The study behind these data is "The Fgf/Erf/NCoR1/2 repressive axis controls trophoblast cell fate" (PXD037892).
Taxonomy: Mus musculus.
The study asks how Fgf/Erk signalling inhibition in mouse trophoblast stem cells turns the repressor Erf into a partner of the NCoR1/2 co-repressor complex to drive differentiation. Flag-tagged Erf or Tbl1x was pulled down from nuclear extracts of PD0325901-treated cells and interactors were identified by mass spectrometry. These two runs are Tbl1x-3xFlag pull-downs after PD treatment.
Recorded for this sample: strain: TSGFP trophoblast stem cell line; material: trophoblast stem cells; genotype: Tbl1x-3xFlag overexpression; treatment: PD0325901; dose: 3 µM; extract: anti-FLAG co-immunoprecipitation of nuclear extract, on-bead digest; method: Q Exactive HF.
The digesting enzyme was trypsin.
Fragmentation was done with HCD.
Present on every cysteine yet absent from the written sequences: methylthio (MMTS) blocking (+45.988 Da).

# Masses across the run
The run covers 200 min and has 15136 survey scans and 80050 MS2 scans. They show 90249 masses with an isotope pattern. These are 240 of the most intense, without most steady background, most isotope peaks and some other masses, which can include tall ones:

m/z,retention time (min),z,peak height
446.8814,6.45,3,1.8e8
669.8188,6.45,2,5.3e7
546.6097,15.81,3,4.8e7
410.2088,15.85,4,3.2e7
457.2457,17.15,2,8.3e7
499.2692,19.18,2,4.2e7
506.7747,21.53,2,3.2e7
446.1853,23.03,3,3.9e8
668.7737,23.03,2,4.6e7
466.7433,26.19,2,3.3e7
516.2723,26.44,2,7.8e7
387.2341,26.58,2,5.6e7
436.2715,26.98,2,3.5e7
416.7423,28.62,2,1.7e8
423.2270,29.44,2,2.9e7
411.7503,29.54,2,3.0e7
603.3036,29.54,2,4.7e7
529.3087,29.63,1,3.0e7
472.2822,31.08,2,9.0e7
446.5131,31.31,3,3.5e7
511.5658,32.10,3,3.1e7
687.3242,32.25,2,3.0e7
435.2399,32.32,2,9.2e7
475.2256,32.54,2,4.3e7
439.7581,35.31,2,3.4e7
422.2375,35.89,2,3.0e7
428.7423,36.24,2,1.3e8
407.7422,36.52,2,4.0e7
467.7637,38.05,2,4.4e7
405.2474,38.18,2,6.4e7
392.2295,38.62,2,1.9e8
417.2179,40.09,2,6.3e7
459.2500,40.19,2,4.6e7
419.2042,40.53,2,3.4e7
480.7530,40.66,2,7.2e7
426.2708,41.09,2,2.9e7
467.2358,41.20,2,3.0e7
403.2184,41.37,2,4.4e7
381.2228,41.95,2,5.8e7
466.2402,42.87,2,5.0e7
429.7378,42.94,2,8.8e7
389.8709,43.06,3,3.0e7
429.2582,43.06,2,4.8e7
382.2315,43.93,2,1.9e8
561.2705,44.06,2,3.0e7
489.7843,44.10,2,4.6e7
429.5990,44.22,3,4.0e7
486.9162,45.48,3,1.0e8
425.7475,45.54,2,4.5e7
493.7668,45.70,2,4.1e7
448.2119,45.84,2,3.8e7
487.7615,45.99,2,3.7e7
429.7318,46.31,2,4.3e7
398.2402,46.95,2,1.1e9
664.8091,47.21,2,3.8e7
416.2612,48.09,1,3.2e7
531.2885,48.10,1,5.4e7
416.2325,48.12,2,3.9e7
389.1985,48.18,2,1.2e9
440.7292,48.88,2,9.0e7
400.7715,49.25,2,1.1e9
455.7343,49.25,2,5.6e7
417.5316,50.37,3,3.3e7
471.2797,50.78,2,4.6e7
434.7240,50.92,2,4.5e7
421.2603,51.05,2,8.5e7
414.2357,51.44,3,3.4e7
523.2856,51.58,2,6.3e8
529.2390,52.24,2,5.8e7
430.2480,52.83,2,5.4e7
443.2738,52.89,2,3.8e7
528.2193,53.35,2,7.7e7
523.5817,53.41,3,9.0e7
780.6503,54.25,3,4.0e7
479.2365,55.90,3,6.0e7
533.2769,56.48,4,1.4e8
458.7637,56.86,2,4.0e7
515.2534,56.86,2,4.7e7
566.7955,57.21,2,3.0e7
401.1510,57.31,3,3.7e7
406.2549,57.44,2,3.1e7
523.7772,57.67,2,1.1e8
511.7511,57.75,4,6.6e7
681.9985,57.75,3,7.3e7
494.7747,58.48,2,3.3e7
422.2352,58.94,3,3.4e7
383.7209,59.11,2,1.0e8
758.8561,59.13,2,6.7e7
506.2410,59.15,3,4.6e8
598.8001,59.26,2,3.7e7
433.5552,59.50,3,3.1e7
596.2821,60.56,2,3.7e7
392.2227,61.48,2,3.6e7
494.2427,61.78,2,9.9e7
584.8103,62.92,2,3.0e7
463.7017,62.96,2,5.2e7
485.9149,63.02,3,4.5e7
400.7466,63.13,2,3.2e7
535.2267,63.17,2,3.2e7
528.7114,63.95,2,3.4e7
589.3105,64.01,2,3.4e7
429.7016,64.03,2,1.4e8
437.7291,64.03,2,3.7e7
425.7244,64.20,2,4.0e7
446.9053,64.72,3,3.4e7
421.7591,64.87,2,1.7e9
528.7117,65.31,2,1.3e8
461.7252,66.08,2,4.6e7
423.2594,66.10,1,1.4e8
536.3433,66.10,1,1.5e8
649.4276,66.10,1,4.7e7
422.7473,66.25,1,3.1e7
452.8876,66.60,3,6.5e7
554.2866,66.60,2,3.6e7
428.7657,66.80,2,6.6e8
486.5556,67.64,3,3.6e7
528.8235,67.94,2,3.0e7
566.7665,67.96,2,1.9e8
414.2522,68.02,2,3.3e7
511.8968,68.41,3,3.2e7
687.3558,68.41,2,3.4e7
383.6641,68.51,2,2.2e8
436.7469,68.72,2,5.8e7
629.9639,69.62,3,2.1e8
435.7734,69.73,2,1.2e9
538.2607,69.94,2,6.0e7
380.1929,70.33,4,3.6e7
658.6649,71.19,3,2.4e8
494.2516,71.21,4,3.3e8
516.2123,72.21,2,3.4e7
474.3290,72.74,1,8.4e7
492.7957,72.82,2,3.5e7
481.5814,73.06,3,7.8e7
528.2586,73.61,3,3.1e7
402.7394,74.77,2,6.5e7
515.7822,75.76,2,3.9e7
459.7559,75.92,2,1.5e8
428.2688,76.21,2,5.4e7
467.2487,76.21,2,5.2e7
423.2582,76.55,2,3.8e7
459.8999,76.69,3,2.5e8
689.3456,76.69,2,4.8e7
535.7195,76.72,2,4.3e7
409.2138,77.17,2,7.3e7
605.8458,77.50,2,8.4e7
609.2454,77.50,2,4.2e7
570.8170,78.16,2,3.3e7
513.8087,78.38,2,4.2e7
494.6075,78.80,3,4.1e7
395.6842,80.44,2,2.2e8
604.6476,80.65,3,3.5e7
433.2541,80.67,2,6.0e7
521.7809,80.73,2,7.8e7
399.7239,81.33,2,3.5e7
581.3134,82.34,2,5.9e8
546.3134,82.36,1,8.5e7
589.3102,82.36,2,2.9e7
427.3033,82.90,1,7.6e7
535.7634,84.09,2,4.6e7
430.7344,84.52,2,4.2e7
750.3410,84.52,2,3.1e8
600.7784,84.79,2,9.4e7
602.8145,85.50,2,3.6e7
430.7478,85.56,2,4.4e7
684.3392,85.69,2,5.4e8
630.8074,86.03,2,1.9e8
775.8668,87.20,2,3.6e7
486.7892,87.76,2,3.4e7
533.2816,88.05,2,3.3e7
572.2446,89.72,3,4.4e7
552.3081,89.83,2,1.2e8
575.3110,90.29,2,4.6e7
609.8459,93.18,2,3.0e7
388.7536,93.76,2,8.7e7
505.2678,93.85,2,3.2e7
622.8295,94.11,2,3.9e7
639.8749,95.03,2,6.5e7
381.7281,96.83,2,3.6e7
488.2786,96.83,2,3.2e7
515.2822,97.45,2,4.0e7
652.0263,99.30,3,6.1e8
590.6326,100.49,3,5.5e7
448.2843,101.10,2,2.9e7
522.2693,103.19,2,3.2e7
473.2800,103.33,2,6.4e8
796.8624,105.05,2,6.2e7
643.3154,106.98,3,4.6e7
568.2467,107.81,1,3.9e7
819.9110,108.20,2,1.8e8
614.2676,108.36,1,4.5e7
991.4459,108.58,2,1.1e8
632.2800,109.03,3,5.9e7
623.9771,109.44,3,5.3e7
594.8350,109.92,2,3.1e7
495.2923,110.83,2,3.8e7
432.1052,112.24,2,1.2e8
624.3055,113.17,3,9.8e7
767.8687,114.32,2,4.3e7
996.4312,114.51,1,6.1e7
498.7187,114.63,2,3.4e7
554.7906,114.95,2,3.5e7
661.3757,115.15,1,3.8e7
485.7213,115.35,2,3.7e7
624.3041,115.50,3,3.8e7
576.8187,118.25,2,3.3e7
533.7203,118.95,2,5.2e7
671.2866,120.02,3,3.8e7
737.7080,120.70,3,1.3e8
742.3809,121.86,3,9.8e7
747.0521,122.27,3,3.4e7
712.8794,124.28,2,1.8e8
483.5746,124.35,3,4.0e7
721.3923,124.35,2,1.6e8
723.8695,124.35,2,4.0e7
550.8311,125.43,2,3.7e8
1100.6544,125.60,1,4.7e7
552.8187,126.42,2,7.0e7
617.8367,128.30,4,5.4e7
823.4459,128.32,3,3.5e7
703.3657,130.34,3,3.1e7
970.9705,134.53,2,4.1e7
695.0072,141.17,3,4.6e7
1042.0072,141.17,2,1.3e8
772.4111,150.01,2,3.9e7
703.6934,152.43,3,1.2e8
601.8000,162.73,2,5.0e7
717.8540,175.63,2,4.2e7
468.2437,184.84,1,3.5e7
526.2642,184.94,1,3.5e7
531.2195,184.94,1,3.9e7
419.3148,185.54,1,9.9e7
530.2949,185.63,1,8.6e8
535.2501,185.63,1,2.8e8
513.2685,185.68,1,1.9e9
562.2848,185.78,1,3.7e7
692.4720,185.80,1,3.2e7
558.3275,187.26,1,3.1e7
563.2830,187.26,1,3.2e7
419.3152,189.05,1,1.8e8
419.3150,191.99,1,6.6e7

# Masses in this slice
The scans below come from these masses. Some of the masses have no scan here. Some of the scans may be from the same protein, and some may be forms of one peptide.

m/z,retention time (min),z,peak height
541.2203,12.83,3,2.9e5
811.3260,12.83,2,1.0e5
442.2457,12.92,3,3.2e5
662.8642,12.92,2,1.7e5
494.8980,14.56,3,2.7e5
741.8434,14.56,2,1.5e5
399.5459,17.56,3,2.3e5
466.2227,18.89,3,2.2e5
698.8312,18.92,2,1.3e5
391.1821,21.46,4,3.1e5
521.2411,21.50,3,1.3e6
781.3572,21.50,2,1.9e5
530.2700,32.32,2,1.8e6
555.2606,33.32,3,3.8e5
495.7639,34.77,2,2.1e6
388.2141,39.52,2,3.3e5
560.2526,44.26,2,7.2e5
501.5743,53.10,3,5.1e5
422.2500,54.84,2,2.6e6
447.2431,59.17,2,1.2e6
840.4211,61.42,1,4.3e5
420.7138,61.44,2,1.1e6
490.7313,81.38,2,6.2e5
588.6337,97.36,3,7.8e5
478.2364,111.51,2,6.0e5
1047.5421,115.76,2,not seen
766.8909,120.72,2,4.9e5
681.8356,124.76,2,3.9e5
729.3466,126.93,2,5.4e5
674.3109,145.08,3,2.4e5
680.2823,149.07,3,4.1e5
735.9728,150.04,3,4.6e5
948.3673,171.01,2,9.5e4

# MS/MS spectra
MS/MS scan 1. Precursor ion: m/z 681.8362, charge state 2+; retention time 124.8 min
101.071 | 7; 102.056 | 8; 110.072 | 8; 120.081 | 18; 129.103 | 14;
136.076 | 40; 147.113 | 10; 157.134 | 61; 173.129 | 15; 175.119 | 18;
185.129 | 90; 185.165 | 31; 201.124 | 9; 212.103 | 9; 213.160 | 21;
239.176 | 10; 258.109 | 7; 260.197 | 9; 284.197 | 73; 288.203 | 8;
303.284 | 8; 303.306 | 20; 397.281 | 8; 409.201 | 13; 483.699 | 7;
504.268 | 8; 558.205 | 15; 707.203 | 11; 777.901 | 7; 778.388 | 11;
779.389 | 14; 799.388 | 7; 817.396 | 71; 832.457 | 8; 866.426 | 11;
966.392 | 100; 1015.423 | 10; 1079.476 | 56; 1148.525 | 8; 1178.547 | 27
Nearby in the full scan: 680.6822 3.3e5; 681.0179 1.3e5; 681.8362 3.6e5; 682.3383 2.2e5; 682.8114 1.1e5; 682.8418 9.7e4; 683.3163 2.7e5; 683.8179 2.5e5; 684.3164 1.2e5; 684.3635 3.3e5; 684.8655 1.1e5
Match: AIVICPTDEDLK
Conf.: confident
From: Heterogeneous nuclear ribonucleoprotein U-like protein 1 (Hnrnpul1, Q8VDM6)
Labelled peaks: 147.11: y1+, 260.20: y2+, 504.27: y4+, 817.40: y7+, 409.20: y7++, 966.39: y8+, 483.70: y8++, 1079.48: y9+, 1178.55: y10+, 185.13: b2+, 284.20: b3+, 397.28: b4+, 129.10: y1-H2O+, 799.39: y7-H2O+, 157.13: a2+, 185.17: IV-CO internal, 213.16: IV internal, 558.21: PTDED internal, 102.06: immonium E

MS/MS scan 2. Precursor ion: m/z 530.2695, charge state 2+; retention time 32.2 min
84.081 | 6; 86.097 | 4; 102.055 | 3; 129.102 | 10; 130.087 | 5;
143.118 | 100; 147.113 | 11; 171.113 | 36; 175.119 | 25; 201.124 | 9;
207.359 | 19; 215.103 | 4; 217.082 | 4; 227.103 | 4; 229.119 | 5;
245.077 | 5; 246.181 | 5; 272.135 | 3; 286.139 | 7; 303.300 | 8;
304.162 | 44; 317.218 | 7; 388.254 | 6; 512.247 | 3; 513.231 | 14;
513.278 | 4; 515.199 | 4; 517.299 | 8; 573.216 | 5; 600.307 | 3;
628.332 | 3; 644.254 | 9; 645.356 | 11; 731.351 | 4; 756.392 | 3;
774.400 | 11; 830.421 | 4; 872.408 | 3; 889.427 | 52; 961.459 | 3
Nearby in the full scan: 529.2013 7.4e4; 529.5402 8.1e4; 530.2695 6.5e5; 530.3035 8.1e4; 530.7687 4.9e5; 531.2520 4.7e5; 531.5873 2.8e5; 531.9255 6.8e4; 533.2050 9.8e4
Match: AVDEQEAAVK
Conf.: confident
From: ATP-dependent RNA helicase DDX19A (Ddx19a, Q61655)
Labelled peaks: 147.11: y1+, 246.18: y2+, 317.22: y3+, 388.25: y4+, 517.30: y5+, 645.36: y6+, 774.40: y7+, 889.43: y8+, 171.11: b2+, 286.14: b3+, 129.10: y1-H2O+, 130.09: y1-NH3+, 628.33: y6-NH3+, 756.39: y7-H2O+, 872.41: y8-NH3+, 143.12: a2+, 215.10: VD internal, 217.08: DE-CO internal, 245.08: DE internal, 84.08: immonium K-NH3, 102.06: immonium E

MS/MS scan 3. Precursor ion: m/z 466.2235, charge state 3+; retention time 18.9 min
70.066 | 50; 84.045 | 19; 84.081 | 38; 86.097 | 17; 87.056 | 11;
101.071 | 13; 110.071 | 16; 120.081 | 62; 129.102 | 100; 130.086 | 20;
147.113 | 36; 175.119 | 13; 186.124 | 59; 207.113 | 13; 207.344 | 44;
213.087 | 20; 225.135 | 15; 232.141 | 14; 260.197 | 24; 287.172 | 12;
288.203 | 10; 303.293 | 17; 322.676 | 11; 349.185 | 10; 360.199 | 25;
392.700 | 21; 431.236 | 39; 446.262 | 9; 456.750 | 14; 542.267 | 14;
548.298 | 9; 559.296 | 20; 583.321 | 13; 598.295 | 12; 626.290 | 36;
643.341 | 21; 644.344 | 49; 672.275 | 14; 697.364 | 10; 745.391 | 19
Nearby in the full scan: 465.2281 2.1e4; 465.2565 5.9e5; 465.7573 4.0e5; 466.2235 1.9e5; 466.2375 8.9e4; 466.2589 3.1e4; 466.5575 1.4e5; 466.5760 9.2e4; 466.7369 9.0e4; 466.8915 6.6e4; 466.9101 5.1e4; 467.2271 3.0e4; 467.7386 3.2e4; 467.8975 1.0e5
Match: GGPREEPDQAQGR
Conf.: confident
From: Unconventional myosin-XVIIIa (Myo18a, A0A4Y5WWJ7)
Labelled peaks: 175.12: y1+, 232.14: y2+, 360.20: y3+, 431.24: y4+, 559.30: y5+, 626.29: b6+, 542.27: y5-NH3+, 87.06: a2+, 598.30: a6+, 70.07: immonium P, 84.05: immonium E-H2O, 101.07: immonium Q

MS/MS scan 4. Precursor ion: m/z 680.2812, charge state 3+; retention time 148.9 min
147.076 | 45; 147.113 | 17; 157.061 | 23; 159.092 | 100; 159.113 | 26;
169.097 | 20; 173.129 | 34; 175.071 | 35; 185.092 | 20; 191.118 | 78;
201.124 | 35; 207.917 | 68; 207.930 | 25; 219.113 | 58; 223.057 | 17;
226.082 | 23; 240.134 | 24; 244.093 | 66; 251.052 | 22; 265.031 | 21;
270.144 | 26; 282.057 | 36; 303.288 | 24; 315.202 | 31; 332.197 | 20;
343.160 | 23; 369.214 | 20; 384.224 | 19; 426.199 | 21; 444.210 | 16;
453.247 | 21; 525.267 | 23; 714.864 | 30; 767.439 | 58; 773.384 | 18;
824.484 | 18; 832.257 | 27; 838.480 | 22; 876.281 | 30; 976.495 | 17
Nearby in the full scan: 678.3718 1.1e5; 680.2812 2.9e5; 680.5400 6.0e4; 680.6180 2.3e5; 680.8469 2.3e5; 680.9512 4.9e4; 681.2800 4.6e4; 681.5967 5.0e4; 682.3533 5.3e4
Match: no confident match

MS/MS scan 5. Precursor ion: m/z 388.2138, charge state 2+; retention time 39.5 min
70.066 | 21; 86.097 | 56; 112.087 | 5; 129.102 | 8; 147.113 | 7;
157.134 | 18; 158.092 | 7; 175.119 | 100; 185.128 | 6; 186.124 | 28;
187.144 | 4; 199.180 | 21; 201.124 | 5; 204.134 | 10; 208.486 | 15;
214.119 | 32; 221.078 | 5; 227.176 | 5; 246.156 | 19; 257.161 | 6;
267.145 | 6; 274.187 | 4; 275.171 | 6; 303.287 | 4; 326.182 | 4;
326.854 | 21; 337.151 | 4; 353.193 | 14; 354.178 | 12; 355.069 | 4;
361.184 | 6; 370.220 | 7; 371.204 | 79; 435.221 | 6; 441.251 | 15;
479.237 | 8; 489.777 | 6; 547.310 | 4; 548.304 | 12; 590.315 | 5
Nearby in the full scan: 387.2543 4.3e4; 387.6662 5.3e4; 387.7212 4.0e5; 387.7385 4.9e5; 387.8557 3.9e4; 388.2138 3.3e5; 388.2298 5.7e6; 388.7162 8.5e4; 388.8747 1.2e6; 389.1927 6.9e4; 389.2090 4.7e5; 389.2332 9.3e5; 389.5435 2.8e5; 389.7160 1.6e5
Match: LDELSAK
Conf.: unlikely
Lower-ranked matches: LEEVTGK (unlikely)
More than one peptide fits the precursor and some of the fragments.
From: Structural maintenance of chromosomes protein 3 (Smc3, Q9CW03) (or a close relative), if the peptide is right
Labelled peaks, assuming the first: 147.11: y1+, 547.31: y5+, 129.10: y1-H2O+, 201.12: a2+, 86.10: immonium L/I

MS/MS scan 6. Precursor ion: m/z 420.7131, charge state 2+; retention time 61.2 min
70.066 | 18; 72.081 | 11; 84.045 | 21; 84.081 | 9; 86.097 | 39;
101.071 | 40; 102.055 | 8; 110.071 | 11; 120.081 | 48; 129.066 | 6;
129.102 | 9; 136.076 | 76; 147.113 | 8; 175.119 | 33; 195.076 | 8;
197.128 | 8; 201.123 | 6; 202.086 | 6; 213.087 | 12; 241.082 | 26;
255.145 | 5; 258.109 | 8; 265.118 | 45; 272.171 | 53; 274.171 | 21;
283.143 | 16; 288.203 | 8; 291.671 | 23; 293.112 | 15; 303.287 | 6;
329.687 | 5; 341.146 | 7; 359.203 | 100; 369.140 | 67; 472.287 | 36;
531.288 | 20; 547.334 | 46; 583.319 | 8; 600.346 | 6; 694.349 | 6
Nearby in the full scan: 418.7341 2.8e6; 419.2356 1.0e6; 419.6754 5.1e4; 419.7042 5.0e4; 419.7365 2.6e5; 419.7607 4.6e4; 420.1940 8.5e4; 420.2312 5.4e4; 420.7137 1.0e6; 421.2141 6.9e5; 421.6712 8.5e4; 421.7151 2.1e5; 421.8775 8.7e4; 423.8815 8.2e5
Match: (pyro)-QEQLSPR
Conf.: confident
From: Nuclear receptor corepressor 2 (Ncor2, F8VQL9)
Labelled peaks: 175.12: y1+, 272.17: y2+, 359.20: y3+, 472.29: y4+, 600.35: y5+, 241.08: b2+, 369.14: b3+, 255.15: y2-NH3+, 583.32: y5-NH3+, 291.67: y5-H2O++, 84.05: a1+, 213.09: a2+, 341.15: a3+, 201.12: LS internal, 258.11: EQ internal, 70.07: immonium P, 86.10: immonium L/I, 101.07: immonium Q, 102.06: immonium E

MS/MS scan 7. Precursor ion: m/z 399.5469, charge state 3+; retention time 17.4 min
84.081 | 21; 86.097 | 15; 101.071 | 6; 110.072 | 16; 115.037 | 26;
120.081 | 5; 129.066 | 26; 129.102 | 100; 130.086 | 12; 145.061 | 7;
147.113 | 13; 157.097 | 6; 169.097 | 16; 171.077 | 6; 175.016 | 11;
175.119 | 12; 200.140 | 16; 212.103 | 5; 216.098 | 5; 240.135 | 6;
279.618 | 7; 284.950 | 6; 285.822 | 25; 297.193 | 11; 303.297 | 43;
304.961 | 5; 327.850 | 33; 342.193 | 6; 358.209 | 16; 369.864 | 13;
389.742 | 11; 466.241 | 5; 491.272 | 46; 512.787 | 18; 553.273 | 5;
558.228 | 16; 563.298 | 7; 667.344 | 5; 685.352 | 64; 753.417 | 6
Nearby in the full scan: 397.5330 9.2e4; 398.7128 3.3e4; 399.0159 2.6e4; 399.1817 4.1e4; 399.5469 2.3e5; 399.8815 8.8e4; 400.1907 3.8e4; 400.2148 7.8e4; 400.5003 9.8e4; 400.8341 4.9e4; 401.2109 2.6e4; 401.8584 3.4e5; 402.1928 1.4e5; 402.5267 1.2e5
Match: AGSPAKPETPNK
Conf.: confident
From: Unconventional myosin-XVIIIa (Myo18a, A0A4Y5WWJ7)
Labelled peaks: 147.11: y1+, 358.21: y3+, 685.35: y6+, 491.27: y9++, 327.85: y9+++, 563.30: y11++, 129.07: b2+, 216.10: b3+, 129.10: y1-H2O+, 130.09: y1-NH3+, 667.34: y6-H2O+, 101.07: a2+, 297.19: PAK internal, 84.08: immonium K-NH3

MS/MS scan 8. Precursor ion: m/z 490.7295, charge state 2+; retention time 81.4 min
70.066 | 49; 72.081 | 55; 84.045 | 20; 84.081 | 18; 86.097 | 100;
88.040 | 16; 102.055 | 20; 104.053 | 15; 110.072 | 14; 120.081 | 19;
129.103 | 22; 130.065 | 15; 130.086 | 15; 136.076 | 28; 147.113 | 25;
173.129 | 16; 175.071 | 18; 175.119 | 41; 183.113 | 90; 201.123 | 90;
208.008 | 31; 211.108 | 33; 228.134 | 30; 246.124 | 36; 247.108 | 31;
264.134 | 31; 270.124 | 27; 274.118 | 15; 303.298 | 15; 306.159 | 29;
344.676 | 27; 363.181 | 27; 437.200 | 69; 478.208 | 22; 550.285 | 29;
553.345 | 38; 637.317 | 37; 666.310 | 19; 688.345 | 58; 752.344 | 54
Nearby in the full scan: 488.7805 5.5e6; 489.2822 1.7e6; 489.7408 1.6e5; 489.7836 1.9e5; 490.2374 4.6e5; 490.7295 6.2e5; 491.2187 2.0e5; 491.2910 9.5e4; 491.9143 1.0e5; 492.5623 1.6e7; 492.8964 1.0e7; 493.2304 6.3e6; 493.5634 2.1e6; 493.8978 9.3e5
Match: EVDSLMMR
Conf.: confident
From: Unconventional myosin-XVIIIa (Myo18a, A0A4Y5WWJ7)
Labelled peaks: 175.12: y1+, 306.16: y2+, 437.20: y3+, 550.29: y4+, 637.32: y5+, 752.34: y6+, 211.11: b2-H2O+, 102.06: a1+, 201.12: a2+, 72.08: immonium V, 84.05: immonium E-H2O, 86.10: immonium L/I, 88.04: immonium D, 104.05: immonium M

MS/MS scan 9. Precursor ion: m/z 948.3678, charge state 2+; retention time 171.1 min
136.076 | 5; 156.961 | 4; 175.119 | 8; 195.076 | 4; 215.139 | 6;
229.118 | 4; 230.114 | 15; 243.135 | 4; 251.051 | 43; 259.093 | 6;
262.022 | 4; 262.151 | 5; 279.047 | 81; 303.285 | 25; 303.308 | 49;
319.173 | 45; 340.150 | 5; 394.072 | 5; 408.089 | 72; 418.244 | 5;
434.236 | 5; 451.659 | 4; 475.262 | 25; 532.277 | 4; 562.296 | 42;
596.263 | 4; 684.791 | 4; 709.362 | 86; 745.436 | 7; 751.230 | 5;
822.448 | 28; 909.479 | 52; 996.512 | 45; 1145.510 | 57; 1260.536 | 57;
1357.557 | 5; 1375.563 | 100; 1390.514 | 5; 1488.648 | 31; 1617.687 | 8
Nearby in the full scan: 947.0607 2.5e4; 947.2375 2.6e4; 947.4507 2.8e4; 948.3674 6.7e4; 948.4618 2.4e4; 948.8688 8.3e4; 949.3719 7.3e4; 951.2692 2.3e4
Match: CEELDDCSSIFSGVGSR
Conf.: confident
From: Unconventional myosin-XVIIIa (Myo18a, A0A4Y5WWJ7)
Labelled peaks: 175.12: y1+, 262.15: y2+, 319.17: y3+, 418.24: y4+, 475.26: y5+, 562.30: y6+, 709.36: y7+, 822.45: y8+, 909.48: y9+, 996.51: y10+, 1145.51: y11+, 1260.54: y12+, 1375.56: y13+, 1488.65: y14+, 1617.69: y15+, 279.05: b2+, 408.09: b3+, 751.23: b6+, 1357.56: y13-H2O+, 251.05: a2+, 215.14: EL-CO internal, 229.12: LD internal, 243.14: EL internal, 259.09: EE internal

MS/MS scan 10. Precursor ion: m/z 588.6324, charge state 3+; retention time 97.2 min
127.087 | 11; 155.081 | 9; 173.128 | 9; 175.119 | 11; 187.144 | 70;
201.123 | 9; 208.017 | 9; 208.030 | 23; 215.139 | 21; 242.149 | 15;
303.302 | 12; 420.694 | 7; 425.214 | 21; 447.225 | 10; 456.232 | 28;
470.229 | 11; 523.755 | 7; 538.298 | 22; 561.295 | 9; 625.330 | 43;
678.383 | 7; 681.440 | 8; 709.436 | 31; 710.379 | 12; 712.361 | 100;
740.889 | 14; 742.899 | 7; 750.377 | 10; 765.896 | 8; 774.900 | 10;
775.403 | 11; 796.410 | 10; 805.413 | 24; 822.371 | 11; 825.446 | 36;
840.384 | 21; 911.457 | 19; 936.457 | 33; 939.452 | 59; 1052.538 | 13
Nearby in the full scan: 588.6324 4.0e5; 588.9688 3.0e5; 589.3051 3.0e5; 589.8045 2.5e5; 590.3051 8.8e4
Match: GPEERPSSVLSSLSYR
Conf.: confident
From: Unconventional myosin-XVIIIa (Myo18a, A0A4Y5WWJ7)
Labelled peaks: 175.12: y1+, 425.21: y3+, 538.30: y4+, 625.33: y5+, 712.36: y6+, 825.45: y7+, 740.89: y13++, 805.41: y14++, 155.08: b2+, 840.38: b8+, 420.69: b8++, 939.45: b9+, 470.23: b9++, 1052.54: b10+, 796.41: y14-H2O++, 822.37: b8-H2O+, 127.09: a2+, 911.46: a9+, 173.13: LS-CO internal, 201.12: LS internal

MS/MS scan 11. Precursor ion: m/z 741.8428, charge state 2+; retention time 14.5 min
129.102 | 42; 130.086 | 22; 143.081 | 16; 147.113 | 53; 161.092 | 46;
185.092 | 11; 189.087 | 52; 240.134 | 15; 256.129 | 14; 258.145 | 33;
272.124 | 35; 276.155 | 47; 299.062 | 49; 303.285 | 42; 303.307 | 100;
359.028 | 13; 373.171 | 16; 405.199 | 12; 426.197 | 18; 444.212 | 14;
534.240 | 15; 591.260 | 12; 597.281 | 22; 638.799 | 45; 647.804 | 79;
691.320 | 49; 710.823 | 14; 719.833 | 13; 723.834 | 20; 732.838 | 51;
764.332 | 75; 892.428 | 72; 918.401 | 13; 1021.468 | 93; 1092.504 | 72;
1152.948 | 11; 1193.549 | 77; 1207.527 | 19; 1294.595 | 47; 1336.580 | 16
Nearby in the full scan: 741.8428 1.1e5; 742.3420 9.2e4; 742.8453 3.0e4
Match: TSTTAEKTEEEEK
Conf.: confident
From: ATP-dependent RNA helicase DDX19A (Ddx19a, Q61655)
Labelled peaks: 147.11: y1+, 276.16: y2+, 405.20: y3+, 534.24: y4+, 764.33: y6+, 892.43: y7+, 1021.47: y8+, 1092.50: y9+, 1193.55: y10+, 597.28: y10++, 1294.60: y11+, 647.80: y11++, 691.32: y12++, 189.09: b2+, 591.26: b6+, 1207.53: b11+, 1336.58: b12+, 129.10: y1-H2O+, 130.09: y1-NH3+, 258.15: y2-H2O+, 638.80: y11-H2O++, 272.12: b3-H2O+, 373.17: b4-H2O+, 444.21: b5-H2O+, 161.09: a2+, 732.84: precursor-H2O++

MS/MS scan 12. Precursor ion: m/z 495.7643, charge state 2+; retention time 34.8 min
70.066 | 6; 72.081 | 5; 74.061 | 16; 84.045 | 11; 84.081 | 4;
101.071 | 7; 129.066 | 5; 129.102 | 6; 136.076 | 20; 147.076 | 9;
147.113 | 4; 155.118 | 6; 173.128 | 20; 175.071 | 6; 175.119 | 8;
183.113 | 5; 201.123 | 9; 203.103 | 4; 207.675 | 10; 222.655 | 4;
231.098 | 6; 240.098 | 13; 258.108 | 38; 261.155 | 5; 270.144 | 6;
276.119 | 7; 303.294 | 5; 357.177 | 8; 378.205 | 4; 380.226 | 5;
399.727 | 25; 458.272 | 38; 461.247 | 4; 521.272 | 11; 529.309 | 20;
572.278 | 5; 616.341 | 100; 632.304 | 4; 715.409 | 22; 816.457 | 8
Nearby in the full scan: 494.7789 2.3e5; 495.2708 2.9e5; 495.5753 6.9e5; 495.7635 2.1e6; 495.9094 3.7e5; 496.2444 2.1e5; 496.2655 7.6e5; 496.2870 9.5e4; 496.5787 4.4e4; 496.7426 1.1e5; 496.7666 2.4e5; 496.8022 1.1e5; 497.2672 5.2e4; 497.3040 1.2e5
Match: SSTVSAPVSR
Conf.: confident
From: Unconventional myosin-XVIIIa (Myo18a, A0A4Y5WWJ7)
Labelled peaks: 175.12: y1+, 458.27: y4+, 529.31: y5+, 616.34: y6+, 715.41: y7+, 816.46: y8+, 175.07: b2+, 276.12: b3+, 399.73: y8-H2O++, 258.11: b3-H2O+, 357.18: b4-H2O+, 147.08: a2+, 173.13: TV-CO internal, 183.11: TV-H2O internal, 201.12: TV internal, 70.07: immonium P, 72.08: immonium V, 74.06: immonium T

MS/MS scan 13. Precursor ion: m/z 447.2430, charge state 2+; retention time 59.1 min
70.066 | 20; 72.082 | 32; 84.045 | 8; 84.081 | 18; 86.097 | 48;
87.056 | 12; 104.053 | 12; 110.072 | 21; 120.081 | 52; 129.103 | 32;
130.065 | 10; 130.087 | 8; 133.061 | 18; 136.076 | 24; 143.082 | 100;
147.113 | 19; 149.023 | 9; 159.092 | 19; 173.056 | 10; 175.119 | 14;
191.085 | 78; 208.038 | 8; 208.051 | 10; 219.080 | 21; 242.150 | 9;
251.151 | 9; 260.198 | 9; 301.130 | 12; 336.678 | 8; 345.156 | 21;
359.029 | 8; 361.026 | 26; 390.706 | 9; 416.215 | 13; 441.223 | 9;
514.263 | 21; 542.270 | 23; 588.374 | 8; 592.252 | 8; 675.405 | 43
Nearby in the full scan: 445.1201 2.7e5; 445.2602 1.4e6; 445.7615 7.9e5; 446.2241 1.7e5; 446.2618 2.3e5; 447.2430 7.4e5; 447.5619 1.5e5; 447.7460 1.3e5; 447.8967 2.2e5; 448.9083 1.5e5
Match: SMSSLQIK
Conf.: confident
From: ATP-dependent RNA helicase DDX19A (Ddx19a, Q61655)
Labelled peaks: 147.11: y1+, 260.20: y2+, 588.37: y5+, 675.41: y6+, 219.08: b2+, 129.10: y1-H2O+, 130.09: y1-NH3+, 191.09: a2+, 416.22: SSLQ internal, 84.05: immonium Q-NH3, 84.08: immonium K-NH3, 86.10: immonium L/I, 104.05: immonium M

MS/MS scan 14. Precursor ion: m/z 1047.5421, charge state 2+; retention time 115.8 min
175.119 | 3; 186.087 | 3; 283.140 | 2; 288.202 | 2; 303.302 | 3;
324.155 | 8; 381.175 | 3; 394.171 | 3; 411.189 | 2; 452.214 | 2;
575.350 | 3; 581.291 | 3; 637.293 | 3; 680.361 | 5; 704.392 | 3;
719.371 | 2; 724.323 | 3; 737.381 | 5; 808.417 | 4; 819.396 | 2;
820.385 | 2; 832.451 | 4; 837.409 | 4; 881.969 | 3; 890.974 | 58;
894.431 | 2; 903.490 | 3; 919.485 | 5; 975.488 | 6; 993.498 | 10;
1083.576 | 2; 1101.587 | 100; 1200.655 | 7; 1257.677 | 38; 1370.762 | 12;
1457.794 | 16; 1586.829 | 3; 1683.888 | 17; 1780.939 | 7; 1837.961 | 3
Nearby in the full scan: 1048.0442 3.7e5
Match: GQAGPPESLGVPTAQETSVLR
Conf.: confident
From: Nuclear receptor corepressor 2 (Ncor2, F8VQL9)
Labelled peaks: 175.12: y1+, 288.20: y2+, 575.35: y5+, 704.39: y6+, 832.45: y7+, 903.49: y8+, 1101.59: y10+, 1200.66: y11+, 1257.68: y12+, 1370.76: y13+, 1457.79: y14+, 1586.83: y15+, 1683.89: y16+, 1780.94: y17+, 890.97: y17++, 1837.96: y18+, 919.49: y18++, 186.09: b2+, 637.29: b7+, 724.32: b8+, 837.41: b9+, 894.43: b10+, 993.50: b11+, 1083.58: y10-H2O+, 881.97: y17-H2O++, 394.17: b5-NH3+, 819.40: b9-H2O+, 820.39: b9-NH3+, 975.49: b11-H2O+, 324.16: PPE internal, 381.18: GPPE internal, 411.19: PPES internal, 581.29: PPESLG internal

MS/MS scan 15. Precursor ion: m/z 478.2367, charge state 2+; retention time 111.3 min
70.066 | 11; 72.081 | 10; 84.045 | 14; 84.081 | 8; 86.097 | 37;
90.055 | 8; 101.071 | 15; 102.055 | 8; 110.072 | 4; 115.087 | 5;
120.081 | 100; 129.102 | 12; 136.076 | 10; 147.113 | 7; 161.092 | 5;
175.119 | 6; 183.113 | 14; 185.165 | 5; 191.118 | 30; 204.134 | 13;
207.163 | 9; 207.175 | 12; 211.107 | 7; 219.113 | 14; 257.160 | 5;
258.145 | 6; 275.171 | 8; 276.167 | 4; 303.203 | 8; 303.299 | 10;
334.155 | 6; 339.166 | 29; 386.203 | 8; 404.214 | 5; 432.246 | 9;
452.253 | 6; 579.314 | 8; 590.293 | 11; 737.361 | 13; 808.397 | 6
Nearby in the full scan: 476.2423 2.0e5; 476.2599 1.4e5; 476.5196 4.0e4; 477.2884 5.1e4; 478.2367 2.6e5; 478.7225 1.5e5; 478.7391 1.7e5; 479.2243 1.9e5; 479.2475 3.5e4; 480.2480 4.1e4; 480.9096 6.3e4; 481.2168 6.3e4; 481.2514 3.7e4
Match: FAFWEQK
Conf.: confident
From: Unconventional myosin-XVIIIa (Myo18a, A0A4Y5WWJ7)
Labelled peaks: 147.11: y1+, 275.17: y2+, 404.21: y3+, 590.29: y4+, 737.36: y5+, 808.40: y6+, 219.11: b2+, 129.10: y1-H2O+, 257.16: y2-H2O+, 258.15: y2-NH3+, 386.20: y3-H2O+, 191.12: a2+, 334.16: FW internal, 84.05: immonium E-H2O, 84.08: immonium K-NH3, 101.07: immonium Q, 102.06: immonium E, 120.08: immonium F

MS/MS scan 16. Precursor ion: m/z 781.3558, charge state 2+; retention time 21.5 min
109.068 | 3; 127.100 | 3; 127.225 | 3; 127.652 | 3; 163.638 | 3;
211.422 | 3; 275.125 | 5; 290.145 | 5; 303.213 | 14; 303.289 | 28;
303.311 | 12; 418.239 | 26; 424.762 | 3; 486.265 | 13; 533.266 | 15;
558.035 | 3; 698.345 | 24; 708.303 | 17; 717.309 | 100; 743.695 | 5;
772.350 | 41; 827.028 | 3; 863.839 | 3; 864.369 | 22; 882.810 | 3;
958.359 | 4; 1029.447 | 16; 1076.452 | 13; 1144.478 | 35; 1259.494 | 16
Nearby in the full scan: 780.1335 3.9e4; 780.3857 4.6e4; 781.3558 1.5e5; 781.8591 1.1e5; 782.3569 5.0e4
Match: SRLEPDSEDDDRK
Conf.: confident
From: Unconventional myosin-XVIIIa (Myo18a, A0A4Y5WWJ7)
Labelled peaks: 303.21: y2+, 418.24: y3+, 533.27: y4+, 864.37: y7+, 1076.45: y9+, 486.27: b4+, 698.35: b6+, 1029.45: b9+, 1144.48: b10+, 1259.49: b11+, 708.30: b12++, 772.35: precursor-H2O++

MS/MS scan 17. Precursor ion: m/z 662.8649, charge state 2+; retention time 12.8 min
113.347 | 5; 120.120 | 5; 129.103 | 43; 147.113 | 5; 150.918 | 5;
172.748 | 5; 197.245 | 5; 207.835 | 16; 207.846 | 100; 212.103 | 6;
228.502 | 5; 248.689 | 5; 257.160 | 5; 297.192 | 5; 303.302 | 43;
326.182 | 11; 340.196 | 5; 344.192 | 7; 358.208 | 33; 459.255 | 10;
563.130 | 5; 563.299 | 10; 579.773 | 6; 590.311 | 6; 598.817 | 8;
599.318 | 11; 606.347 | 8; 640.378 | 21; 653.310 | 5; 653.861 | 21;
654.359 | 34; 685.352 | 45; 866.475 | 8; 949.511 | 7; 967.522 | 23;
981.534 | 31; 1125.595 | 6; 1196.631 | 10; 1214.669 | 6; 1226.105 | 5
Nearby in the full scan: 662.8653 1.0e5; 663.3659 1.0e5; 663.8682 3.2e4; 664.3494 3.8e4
Relative to scan 7, this peptide measures about 128.10 Da heavier. Recurring here: scan 7's y1+, y3+, y6+ and y11++. Shifted by that mass: that scan's b2+ to 257.16 (b3+ here), b3+ to 344.19 (b4+ here).
Match: KAGSPAKPETPNK
Conf.: confident
From: Unconventional myosin-XVIIIa (Myo18a, A0A4Y5WWJ7)
Labelled peaks: 147.11: y1+, 358.21: y3+, 459.26: y4+, 685.35: y6+, 981.53: y9+, 1125.60: y11+, 563.30: y11++, 1196.63: y12+, 598.82: y12++, 257.16: b3+, 344.19: b4+, 640.38: b7+, 866.48: b9+, 967.52: b10+, 129.10: y1-H2O+, 340.20: y3-H2O+, 590.31: y12-NH3++, 326.18: b4-H2O+, 949.51: b10-H2O+, 653.86: precursor-H2O++, 654.36: precursor-NH3++, 212.10: PN internal, 297.19: PAK internal, 599.32: y12++ isotope

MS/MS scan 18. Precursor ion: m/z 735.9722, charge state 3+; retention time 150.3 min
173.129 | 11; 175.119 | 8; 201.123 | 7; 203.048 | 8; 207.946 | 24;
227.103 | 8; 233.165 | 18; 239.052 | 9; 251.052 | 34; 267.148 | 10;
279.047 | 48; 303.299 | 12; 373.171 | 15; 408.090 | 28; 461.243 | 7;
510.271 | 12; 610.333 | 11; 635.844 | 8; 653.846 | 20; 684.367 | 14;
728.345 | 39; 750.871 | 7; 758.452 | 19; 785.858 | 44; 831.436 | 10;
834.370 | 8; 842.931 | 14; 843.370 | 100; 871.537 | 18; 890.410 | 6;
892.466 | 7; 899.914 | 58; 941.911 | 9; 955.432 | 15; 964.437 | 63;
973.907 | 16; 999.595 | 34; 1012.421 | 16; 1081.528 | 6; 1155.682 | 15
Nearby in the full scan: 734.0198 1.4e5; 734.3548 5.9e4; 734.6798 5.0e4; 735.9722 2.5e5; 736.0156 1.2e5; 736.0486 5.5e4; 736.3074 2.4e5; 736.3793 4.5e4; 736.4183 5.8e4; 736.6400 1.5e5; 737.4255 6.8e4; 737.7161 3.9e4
Relative to scan 9, the neutral mass is about 310.17 Da heavier. The peaks in common include scan 9's b2+, b3+ and y1+.
Match: CEELDDCSSIFSGVGSRPGR
Conf.: probable
From: Unconventional myosin-XVIIIa (Myo18a, A0A4Y5WWJ7)
Labelled peaks: 175.12: y1+, 510.27: y10++, 610.33: y12++, 653.85: y13++, 728.35: y14++, 785.86: y15++, 843.37: y16++, 899.91: y17++, 964.44: y18++, 279.05: b2+, 408.09: b3+, 834.37: y16-H2O++, 955.43: y18-H2O++, 251.05: a2+, 173.13: SI-CO internal, 201.12: SI internal

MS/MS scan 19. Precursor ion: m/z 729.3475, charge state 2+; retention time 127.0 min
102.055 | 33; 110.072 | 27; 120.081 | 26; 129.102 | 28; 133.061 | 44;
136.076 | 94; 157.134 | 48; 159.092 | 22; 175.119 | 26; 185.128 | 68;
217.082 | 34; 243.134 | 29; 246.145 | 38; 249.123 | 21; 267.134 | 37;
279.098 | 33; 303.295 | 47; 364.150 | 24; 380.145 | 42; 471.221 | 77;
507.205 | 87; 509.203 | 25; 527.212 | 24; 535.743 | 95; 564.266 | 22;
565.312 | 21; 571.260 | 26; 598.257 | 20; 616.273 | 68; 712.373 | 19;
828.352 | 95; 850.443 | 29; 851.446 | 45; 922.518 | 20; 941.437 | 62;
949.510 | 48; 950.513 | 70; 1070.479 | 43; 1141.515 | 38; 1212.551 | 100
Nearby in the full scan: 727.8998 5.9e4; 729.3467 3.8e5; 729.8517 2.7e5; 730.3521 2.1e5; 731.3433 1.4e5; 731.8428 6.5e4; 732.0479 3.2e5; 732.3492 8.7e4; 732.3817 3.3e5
Match: HSYLDPDLEAAIN
Conf.: confident
From: Unconventional myosin-XVIIIa (Myo18a, A0A4Y5WWJ7)
Labelled peaks: 133.06: y1+, 246.15: y2+, 616.27: b5+, 828.35: b7+, 941.44: b8+, 471.22: b8++, 1070.48: b9+, 535.74: b9++, 1141.52: b10+, 571.26: b10++, 1212.55: b11+, 598.26: b5-H2O+, 157.13: AI-CO internal, 185.13: AI internal, 243.13: LE internal, 102.06: immonium E, 110.07: immonium H, 136.08: immonium Y

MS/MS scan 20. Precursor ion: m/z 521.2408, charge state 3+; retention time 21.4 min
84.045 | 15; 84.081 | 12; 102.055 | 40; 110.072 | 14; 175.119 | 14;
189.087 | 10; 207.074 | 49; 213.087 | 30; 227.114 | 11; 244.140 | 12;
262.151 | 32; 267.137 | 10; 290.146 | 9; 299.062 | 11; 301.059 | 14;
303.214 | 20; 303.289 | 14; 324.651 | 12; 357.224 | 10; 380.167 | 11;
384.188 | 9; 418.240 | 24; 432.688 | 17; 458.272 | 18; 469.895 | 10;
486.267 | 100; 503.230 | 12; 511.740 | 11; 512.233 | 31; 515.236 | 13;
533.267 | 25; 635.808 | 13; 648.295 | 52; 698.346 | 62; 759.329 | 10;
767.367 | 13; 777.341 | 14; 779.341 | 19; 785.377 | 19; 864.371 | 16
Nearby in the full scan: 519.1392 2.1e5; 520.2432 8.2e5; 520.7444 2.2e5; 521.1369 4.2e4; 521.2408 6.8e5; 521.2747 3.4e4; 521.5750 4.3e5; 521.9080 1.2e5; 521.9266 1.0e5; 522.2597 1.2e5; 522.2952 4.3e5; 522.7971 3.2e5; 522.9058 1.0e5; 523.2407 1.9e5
Same neutral mass as scan 16, at another charge and at about the same time. Recurring here: scan 16's b4+, b6+, y2+, y3+, y4+ and y7+.
Match: SRLEPDSEDDDRK
Conf.: confident
From: Unconventional myosin-XVIIIa (Myo18a, A0A4Y5WWJ7)
Labelled peaks: 303.21: y2+, 418.24: y3+, 533.27: y4+, 267.14: y4++, 648.30: y5+, 324.65: y5++, 777.34: y6+, 864.37: y7+, 432.69: y7++, 244.14: b2+, 357.22: b3+, 486.27: b4+, 698.35: b6+, 785.38: b7+, 759.33: y6-H2O+, 380.17: y6-H2O++, 227.11: b2-NH3+, 767.37: b7-H2O+, 384.19: b7-H2O++, 458.27: a4+, 213.09: PD internal, 84.05: immonium E-H2O, 84.08: immonium K-NH3, 102.06: immonium E

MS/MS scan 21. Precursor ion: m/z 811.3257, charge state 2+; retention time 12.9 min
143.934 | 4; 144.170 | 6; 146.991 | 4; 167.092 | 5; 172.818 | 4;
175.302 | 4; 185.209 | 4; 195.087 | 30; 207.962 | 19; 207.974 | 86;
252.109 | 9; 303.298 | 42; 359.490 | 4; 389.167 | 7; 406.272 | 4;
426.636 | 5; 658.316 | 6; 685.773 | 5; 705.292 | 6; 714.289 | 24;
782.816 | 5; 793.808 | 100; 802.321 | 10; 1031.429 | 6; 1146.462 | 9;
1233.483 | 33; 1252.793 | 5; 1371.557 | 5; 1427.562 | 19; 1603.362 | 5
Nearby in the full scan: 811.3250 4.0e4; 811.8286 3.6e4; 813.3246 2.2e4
Match: GHGHSDEEDEEQPR
Conf.: confident
From: DDB1- and CUL4-associated factor 8 (Dcaf8, Q8N7N5)
Labelled peaks: 658.32: y5+, 1031.43: y8+, 1146.46: y9+, 1233.48: y10+, 685.77: y11++, 1427.56: y12+, 714.29: y12++, 782.82: y13++, 195.09: b2+, 252.11: b3+, 389.17: b4+, 167.09: a2+, 802.32: precursor-H2O++

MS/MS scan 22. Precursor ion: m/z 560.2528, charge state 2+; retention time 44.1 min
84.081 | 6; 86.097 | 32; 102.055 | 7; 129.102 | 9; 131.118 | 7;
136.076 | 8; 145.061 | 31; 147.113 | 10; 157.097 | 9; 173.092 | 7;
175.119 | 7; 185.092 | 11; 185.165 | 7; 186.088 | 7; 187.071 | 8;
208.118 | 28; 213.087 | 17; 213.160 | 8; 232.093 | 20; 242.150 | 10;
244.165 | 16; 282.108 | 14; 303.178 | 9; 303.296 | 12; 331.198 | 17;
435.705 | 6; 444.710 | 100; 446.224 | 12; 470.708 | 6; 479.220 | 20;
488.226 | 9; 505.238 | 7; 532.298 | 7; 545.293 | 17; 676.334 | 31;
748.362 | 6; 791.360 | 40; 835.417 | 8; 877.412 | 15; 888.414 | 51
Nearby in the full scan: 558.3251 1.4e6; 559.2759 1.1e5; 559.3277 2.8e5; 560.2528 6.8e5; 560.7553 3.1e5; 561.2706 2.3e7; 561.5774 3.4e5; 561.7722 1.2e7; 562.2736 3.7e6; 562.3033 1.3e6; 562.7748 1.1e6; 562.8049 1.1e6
Match: SGSPDMVDSPK
Conf.: confident
From: Unconventional myosin-XVIIIa (Myo18a, A0A4Y5WWJ7)
Labelled peaks: 147.11: y1+, 244.17: y2+, 331.20: y3+, 446.22: y4+, 545.29: y5+, 676.33: y6+, 791.36: y7+, 888.41: y8+, 444.71: y8++, 488.23: y9++, 145.06: b2+, 232.09: b3+, 129.10: y1-H2O+, 435.71: y8-H2O++, 479.22: y9-H2O++, 157.10: SP-CO internal, 185.09: SP internal, 213.09: PD internal, 84.08: immonium K-NH3

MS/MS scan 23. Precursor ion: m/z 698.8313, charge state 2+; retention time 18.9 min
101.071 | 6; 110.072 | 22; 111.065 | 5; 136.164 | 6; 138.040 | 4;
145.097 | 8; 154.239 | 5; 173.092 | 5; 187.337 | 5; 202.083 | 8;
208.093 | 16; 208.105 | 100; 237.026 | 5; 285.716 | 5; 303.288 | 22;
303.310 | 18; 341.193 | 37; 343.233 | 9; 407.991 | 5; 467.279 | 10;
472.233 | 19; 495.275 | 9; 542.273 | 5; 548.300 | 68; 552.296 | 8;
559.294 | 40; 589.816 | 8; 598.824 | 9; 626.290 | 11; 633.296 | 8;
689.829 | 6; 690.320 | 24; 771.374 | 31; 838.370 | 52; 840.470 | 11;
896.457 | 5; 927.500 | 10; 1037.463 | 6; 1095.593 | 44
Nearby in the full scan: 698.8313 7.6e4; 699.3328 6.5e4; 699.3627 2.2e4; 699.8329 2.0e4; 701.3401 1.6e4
Match: GGPREEPDQAQGR
Conf.: probable
From: Unconventional myosin-XVIIIa (Myo18a, A0A4Y5WWJ7)
Labelled peaks: 559.29: y5+, 771.37: y7+, 626.29: b6+, 838.37: b8+, 1037.46: b10+, 542.27: y5-NH3+, 633.30: y11-NH3++, 689.83: precursor-H2O++, 690.32: precursor-NH3++, 101.07: immonium Q

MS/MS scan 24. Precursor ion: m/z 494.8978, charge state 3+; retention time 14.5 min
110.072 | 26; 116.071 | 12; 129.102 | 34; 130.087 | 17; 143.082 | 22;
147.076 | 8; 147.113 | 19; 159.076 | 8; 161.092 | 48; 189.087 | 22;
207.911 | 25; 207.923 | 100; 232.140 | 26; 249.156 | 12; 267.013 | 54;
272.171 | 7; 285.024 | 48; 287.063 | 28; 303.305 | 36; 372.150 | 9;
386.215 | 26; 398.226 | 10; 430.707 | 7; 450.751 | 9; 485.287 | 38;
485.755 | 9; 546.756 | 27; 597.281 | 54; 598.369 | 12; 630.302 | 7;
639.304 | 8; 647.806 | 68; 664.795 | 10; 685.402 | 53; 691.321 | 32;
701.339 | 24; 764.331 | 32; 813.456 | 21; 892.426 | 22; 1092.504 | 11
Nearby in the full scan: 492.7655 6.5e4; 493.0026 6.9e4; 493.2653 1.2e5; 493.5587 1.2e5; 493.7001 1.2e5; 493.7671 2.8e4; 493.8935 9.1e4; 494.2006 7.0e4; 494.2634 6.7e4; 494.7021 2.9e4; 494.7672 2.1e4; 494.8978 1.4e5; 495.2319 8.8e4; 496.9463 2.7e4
The same neutral mass as scan 11, in a different charge state and at about the same time. Recurring here: that scan's b2+, y1+, y6+, y7+, y9+, y10++, y11++ and y12++.
Match: TSTTAEKTEEEEK
Conf.: confident
From: ATP-dependent RNA helicase DDX19A (Ddx19a, Q61655)
Labelled peaks: 147.11: y1+, 764.33: y6+, 892.43: y7+, 1092.50: y9+, 546.76: y9++, 597.28: y10++, 647.81: y11++, 691.32: y12++, 189.09: b2+, 129.10: y1-H2O+, 130.09: y1-NH3+, 161.09: a2+

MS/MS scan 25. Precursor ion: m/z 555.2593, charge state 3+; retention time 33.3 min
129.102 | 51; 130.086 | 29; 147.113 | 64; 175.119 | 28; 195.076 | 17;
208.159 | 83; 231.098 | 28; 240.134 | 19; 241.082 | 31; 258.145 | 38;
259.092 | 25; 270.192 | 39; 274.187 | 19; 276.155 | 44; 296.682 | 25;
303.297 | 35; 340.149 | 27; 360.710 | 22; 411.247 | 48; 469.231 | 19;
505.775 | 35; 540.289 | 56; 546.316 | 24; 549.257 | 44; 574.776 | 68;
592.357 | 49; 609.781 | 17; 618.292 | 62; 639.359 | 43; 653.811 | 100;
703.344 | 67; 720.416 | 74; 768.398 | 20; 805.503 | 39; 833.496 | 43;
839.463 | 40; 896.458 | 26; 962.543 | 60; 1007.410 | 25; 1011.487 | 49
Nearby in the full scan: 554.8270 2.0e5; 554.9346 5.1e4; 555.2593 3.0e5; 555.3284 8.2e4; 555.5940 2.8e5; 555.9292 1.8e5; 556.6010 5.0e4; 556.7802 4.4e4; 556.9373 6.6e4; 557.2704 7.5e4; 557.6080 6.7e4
Match: EEVASHDQEVEHVR
Conf.: confident
From: Cingulin (Cgn, P59242)
Labelled peaks: 175.12: y1+, 274.19: y2+, 411.25: y3+, 540.29: y4+, 639.36: y5+, 768.40: y6+, 896.46: y7+, 1011.49: y8+, 574.78: y9++, 618.29: y10++, 653.81: y11++, 703.34: y12++, 469.23: y12+++, 259.09: b2+, 609.78: y10-NH3++, 241.08: b2-H2O+, 340.15: b3-H2O+, 1007.41: b9-H2O+, 231.10: a2+, 549.26: precursor-H2O+++, 240.13: VAS-H2O internal, 258.15: VAS internal
Looks chimeric with: RLPPQQIEK (2+, m/z 554.83): 147.11: y1+, 270.19: b2+, 276.16: y2+, 592.36: b5+, 720.42: b6+, 833.50: b7+, 839.46: y7+, 962.54: b8+

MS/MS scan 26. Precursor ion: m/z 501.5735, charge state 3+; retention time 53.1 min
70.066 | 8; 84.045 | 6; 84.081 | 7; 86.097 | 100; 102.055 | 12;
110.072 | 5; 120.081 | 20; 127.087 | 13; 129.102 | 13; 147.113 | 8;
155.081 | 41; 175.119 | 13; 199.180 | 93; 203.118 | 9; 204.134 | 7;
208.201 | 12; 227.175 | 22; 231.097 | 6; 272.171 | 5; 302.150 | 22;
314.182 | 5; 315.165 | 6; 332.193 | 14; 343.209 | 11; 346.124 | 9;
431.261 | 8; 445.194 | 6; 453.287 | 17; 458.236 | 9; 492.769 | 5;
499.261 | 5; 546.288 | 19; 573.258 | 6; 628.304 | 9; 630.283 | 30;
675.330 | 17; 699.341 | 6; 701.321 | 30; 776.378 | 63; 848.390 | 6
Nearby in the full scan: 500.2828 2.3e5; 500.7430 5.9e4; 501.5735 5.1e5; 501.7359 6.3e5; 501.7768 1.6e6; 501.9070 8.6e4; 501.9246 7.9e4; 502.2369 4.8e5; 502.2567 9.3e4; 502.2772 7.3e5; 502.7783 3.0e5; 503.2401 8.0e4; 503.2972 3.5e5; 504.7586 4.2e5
Match: RQVDEAEEEIER
Conf.: confident
From: Cingulin (Cgn, P59242)
Labelled peaks: 175.12: y1+, 546.29: y4+, 675.33: y5+, 499.26: b4+, 628.30: b5+, 699.34: b6+, 84.05: immonium E-H2O, 86.10: immonium L/I, 102.06: immonium E

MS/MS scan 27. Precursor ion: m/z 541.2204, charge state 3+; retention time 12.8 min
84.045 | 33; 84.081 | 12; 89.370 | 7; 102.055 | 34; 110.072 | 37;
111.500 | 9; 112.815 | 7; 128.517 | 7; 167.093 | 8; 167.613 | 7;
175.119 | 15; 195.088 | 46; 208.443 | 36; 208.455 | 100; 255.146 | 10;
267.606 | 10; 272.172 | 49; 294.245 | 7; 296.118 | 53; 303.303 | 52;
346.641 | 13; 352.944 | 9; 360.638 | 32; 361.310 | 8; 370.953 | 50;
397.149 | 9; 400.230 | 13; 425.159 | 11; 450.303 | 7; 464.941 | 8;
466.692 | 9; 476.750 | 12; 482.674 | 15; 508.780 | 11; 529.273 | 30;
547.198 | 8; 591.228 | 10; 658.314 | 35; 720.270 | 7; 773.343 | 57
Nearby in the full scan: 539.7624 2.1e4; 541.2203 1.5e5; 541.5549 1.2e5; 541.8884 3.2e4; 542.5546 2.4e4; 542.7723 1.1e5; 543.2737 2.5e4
Match: GHGHSDEEDEEQPR
Conf.: confident
From: DDB1- and CUL4-associated factor 8 (Dcaf8, Q8N7N5)
Labelled peaks: 175.12: y1+, 272.17: y2+, 400.23: y3+, 529.27: y4+, 658.31: y5+, 773.34: y6+, 195.09: b2+, 591.23: b6+, 296.12: b6++, 720.27: b7+, 360.64: b7++, 425.16: b8++, 482.67: b9++, 547.20: b10++, 255.15: y2-NH3+, 167.09: a2+, 397.15: GHSD internal, 84.05: immonium E-H2O, 102.06: immonium E, 110.07: immonium H

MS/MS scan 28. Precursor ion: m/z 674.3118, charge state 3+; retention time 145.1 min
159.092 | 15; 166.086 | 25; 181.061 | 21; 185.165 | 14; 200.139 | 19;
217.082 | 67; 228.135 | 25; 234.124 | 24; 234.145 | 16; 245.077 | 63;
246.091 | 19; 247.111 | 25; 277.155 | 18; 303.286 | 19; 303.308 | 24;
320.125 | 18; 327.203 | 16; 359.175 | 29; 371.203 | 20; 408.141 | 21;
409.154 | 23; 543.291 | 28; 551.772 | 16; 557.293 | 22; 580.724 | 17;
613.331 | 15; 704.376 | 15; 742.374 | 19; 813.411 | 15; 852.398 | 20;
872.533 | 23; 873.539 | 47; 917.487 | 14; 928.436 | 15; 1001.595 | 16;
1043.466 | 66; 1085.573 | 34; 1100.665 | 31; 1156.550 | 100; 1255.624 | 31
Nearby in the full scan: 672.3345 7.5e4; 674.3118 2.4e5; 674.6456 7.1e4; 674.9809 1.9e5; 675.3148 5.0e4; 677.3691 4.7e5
Match: DEYMNLVLDDAEEIHSK
Conf.: confident
From: Small nuclear ribonucleoprotein E (Snrpe, P62305)
Labelled peaks: 234.15: y2+, 371.20: y3+, 613.33: y5+, 742.37: y6+, 813.41: y7+, 928.44: y8+, 1043.47: y9+, 1156.55: y10+, 1255.62: y11+, 245.08: b2+, 408.14: b3+, 217.08: a2+, 200.14: NL-CO internal, 228.14: NL internal, 246.09: MN internal, 327.20: NLV internal, 359.18: MNL internal, 409.15: YMN internal

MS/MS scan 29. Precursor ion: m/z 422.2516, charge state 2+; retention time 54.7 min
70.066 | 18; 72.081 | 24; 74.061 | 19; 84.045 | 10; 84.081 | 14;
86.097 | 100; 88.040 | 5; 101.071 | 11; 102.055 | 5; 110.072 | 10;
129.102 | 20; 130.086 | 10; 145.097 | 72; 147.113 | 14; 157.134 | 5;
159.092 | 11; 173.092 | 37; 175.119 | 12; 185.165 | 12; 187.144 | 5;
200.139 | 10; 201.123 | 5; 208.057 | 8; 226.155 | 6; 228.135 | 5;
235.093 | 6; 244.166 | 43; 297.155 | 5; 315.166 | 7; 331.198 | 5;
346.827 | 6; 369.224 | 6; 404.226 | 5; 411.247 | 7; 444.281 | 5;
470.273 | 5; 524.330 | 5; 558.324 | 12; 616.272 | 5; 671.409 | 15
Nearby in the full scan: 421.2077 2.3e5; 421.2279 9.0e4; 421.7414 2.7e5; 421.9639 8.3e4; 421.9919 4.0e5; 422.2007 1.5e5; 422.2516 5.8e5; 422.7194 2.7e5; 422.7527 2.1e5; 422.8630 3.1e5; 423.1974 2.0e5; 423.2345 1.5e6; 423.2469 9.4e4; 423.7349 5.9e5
Match: TALNSLPK
Conf.: confident
From: Unconventional myosin-XVIIIa (Myo18a, A0A4Y5WWJ7)
Labelled peaks: 147.11: y1+, 244.17: y2+, 444.28: y4+, 558.32: y5+, 671.41: y6+, 173.09: b2+, 129.10: y1-H2O+, 130.09: y1-NH3+, 226.16: y2-H2O+, 74.06: a1+, 145.10: a2+, 200.14: LN-CO internal, 201.12: SL internal, 228.14: LN internal, 297.16: LNS-H2O internal, 315.17: LNS internal, 70.07: immonium P, 84.08: immonium K-NH3, 86.10: immonium L/I

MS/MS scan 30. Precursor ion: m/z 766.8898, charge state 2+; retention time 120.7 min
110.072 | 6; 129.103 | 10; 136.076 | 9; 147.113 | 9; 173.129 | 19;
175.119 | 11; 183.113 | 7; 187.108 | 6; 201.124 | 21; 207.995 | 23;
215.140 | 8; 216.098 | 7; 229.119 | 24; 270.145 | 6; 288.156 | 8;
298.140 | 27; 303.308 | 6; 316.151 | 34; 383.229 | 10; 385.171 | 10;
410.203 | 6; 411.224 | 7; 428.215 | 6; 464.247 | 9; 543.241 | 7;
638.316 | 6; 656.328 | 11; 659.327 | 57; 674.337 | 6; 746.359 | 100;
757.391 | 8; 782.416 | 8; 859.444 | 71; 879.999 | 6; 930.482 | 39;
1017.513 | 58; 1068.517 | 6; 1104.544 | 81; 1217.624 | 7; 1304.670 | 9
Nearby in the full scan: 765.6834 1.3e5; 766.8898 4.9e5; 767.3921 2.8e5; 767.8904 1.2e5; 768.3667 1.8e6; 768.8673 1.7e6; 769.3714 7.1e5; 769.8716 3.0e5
Match: LDSLSSAISPSWNR
Conf.: confident
From: Unconventional myosin-XVIIIa (Myo18a, A0A4Y5WWJ7)
Labelled peaks: 175.12: y1+, 659.33: y5+, 746.36: y6+, 859.44: y7+, 930.48: y8+, 1017.51: y9+, 1104.54: y10+, 1217.62: y11+, 1304.67: y12+, 229.12: b2+, 316.15: b3+, 674.34: b7+, 298.14: b3-H2O+, 411.22: b4-H2O+, 656.33: b7-H2O+, 201.12: a2+, 288.16: a3+

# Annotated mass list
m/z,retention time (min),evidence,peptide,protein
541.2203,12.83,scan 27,GHGHSDEEDEEQPR,Dcaf8
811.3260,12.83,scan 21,GHGHSDEEDEEQPR,Dcaf8
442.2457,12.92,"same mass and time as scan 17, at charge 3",KAGSPAKPETPNK,Myo18a
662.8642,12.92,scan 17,KAGSPAKPETPNK,Myo18a
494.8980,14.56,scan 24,TSTTAEKTEEEEK,Ddx19a
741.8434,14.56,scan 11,TSTTAEKTEEEEK,Ddx19a
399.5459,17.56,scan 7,AGSPAKPETPNK,Myo18a
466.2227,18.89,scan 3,GGPREEPDQAQGR,Myo18a
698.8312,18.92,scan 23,GGPREEPDQAQGR,Myo18a
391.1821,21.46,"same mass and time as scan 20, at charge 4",SRLEPDSEDDDRK,Myo18a
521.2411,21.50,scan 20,SRLEPDSEDDDRK,Myo18a
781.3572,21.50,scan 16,SRLEPDSEDDDRK,Myo18a
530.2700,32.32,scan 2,AVDEQEAAVK,Ddx19a
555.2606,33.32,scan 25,EEVASHDQEVEHVR,Cgn
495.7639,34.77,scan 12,SSTVSAPVSR,Myo18a
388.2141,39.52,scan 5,LDELSAK (only a guess),"Smc3 (or a close relative), if the peptide is right"
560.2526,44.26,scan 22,SGSPDMVDSPK,Myo18a
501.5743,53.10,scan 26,RQVDEAEEEIER,Cgn
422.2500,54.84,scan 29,TALNSLPK,Myo18a
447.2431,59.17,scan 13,SMSSLQIK,Ddx19a
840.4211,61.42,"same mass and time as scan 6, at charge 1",(pyro)-QEQLSPR,Ncor2
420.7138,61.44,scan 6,(pyro)-QEQLSPR,Ncor2
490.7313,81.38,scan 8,EVDSLMMR,Myo18a
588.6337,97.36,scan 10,GPEERPSSVLSSLSYR,Myo18a
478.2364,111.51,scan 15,FAFWEQK,Myo18a
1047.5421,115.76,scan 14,GQAGPPESLGVPTAQETSVLR,Ncor2
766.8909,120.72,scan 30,LDSLSSAISPSWNR,Myo18a
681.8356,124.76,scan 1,AIVICPTDEDLK,Hnrnpul1
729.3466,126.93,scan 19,HSYLDPDLEAAIN,Myo18a
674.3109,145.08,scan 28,DEYMNLVLDDAEEIHSK,Snrpe
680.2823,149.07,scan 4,unassigned,-
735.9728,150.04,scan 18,CEELDDCSSIFSGVGSRPGR,Myo18a
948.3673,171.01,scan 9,CEELDDCSSIFSGVGSR,Myo18a

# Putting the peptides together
- Scans 2, 11, 13 and 24: 3 peptides of ATP-dependent RNA helicase DDX19A (Ddx19a, Q61655). These scans cover residues 9-26 and 40-52 of its 478 residues.
- Scans 3, 7, 8, 9, 10, 12, 15, 16, 17, 18, 19, 20, 22, 23, 29 and 30: 14 peptides of Unconventional myosin-XVIIIa (Myo18a, A0A4Y5WWJ7). These scans cover residues 7-13, 209-232, 1975-1982, 1986-2001, 2039-2051, 2053-2072, 2085-2094, 2129-2142, 2217-2229, 2242-2254 and 2394-2401 of its 2409 residues.
- Scans 6 and 14: 2 peptides of Nuclear receptor corepressor 2 (Ncor2, F8VQL9). These scans cover residues 1175-1202 of its 2507 residues.
- Scans 25 and 26: 2 peptides of Cingulin (Cgn, P59242). These scans cover residues 494-507 and 1100-1111 of its 1191 residues.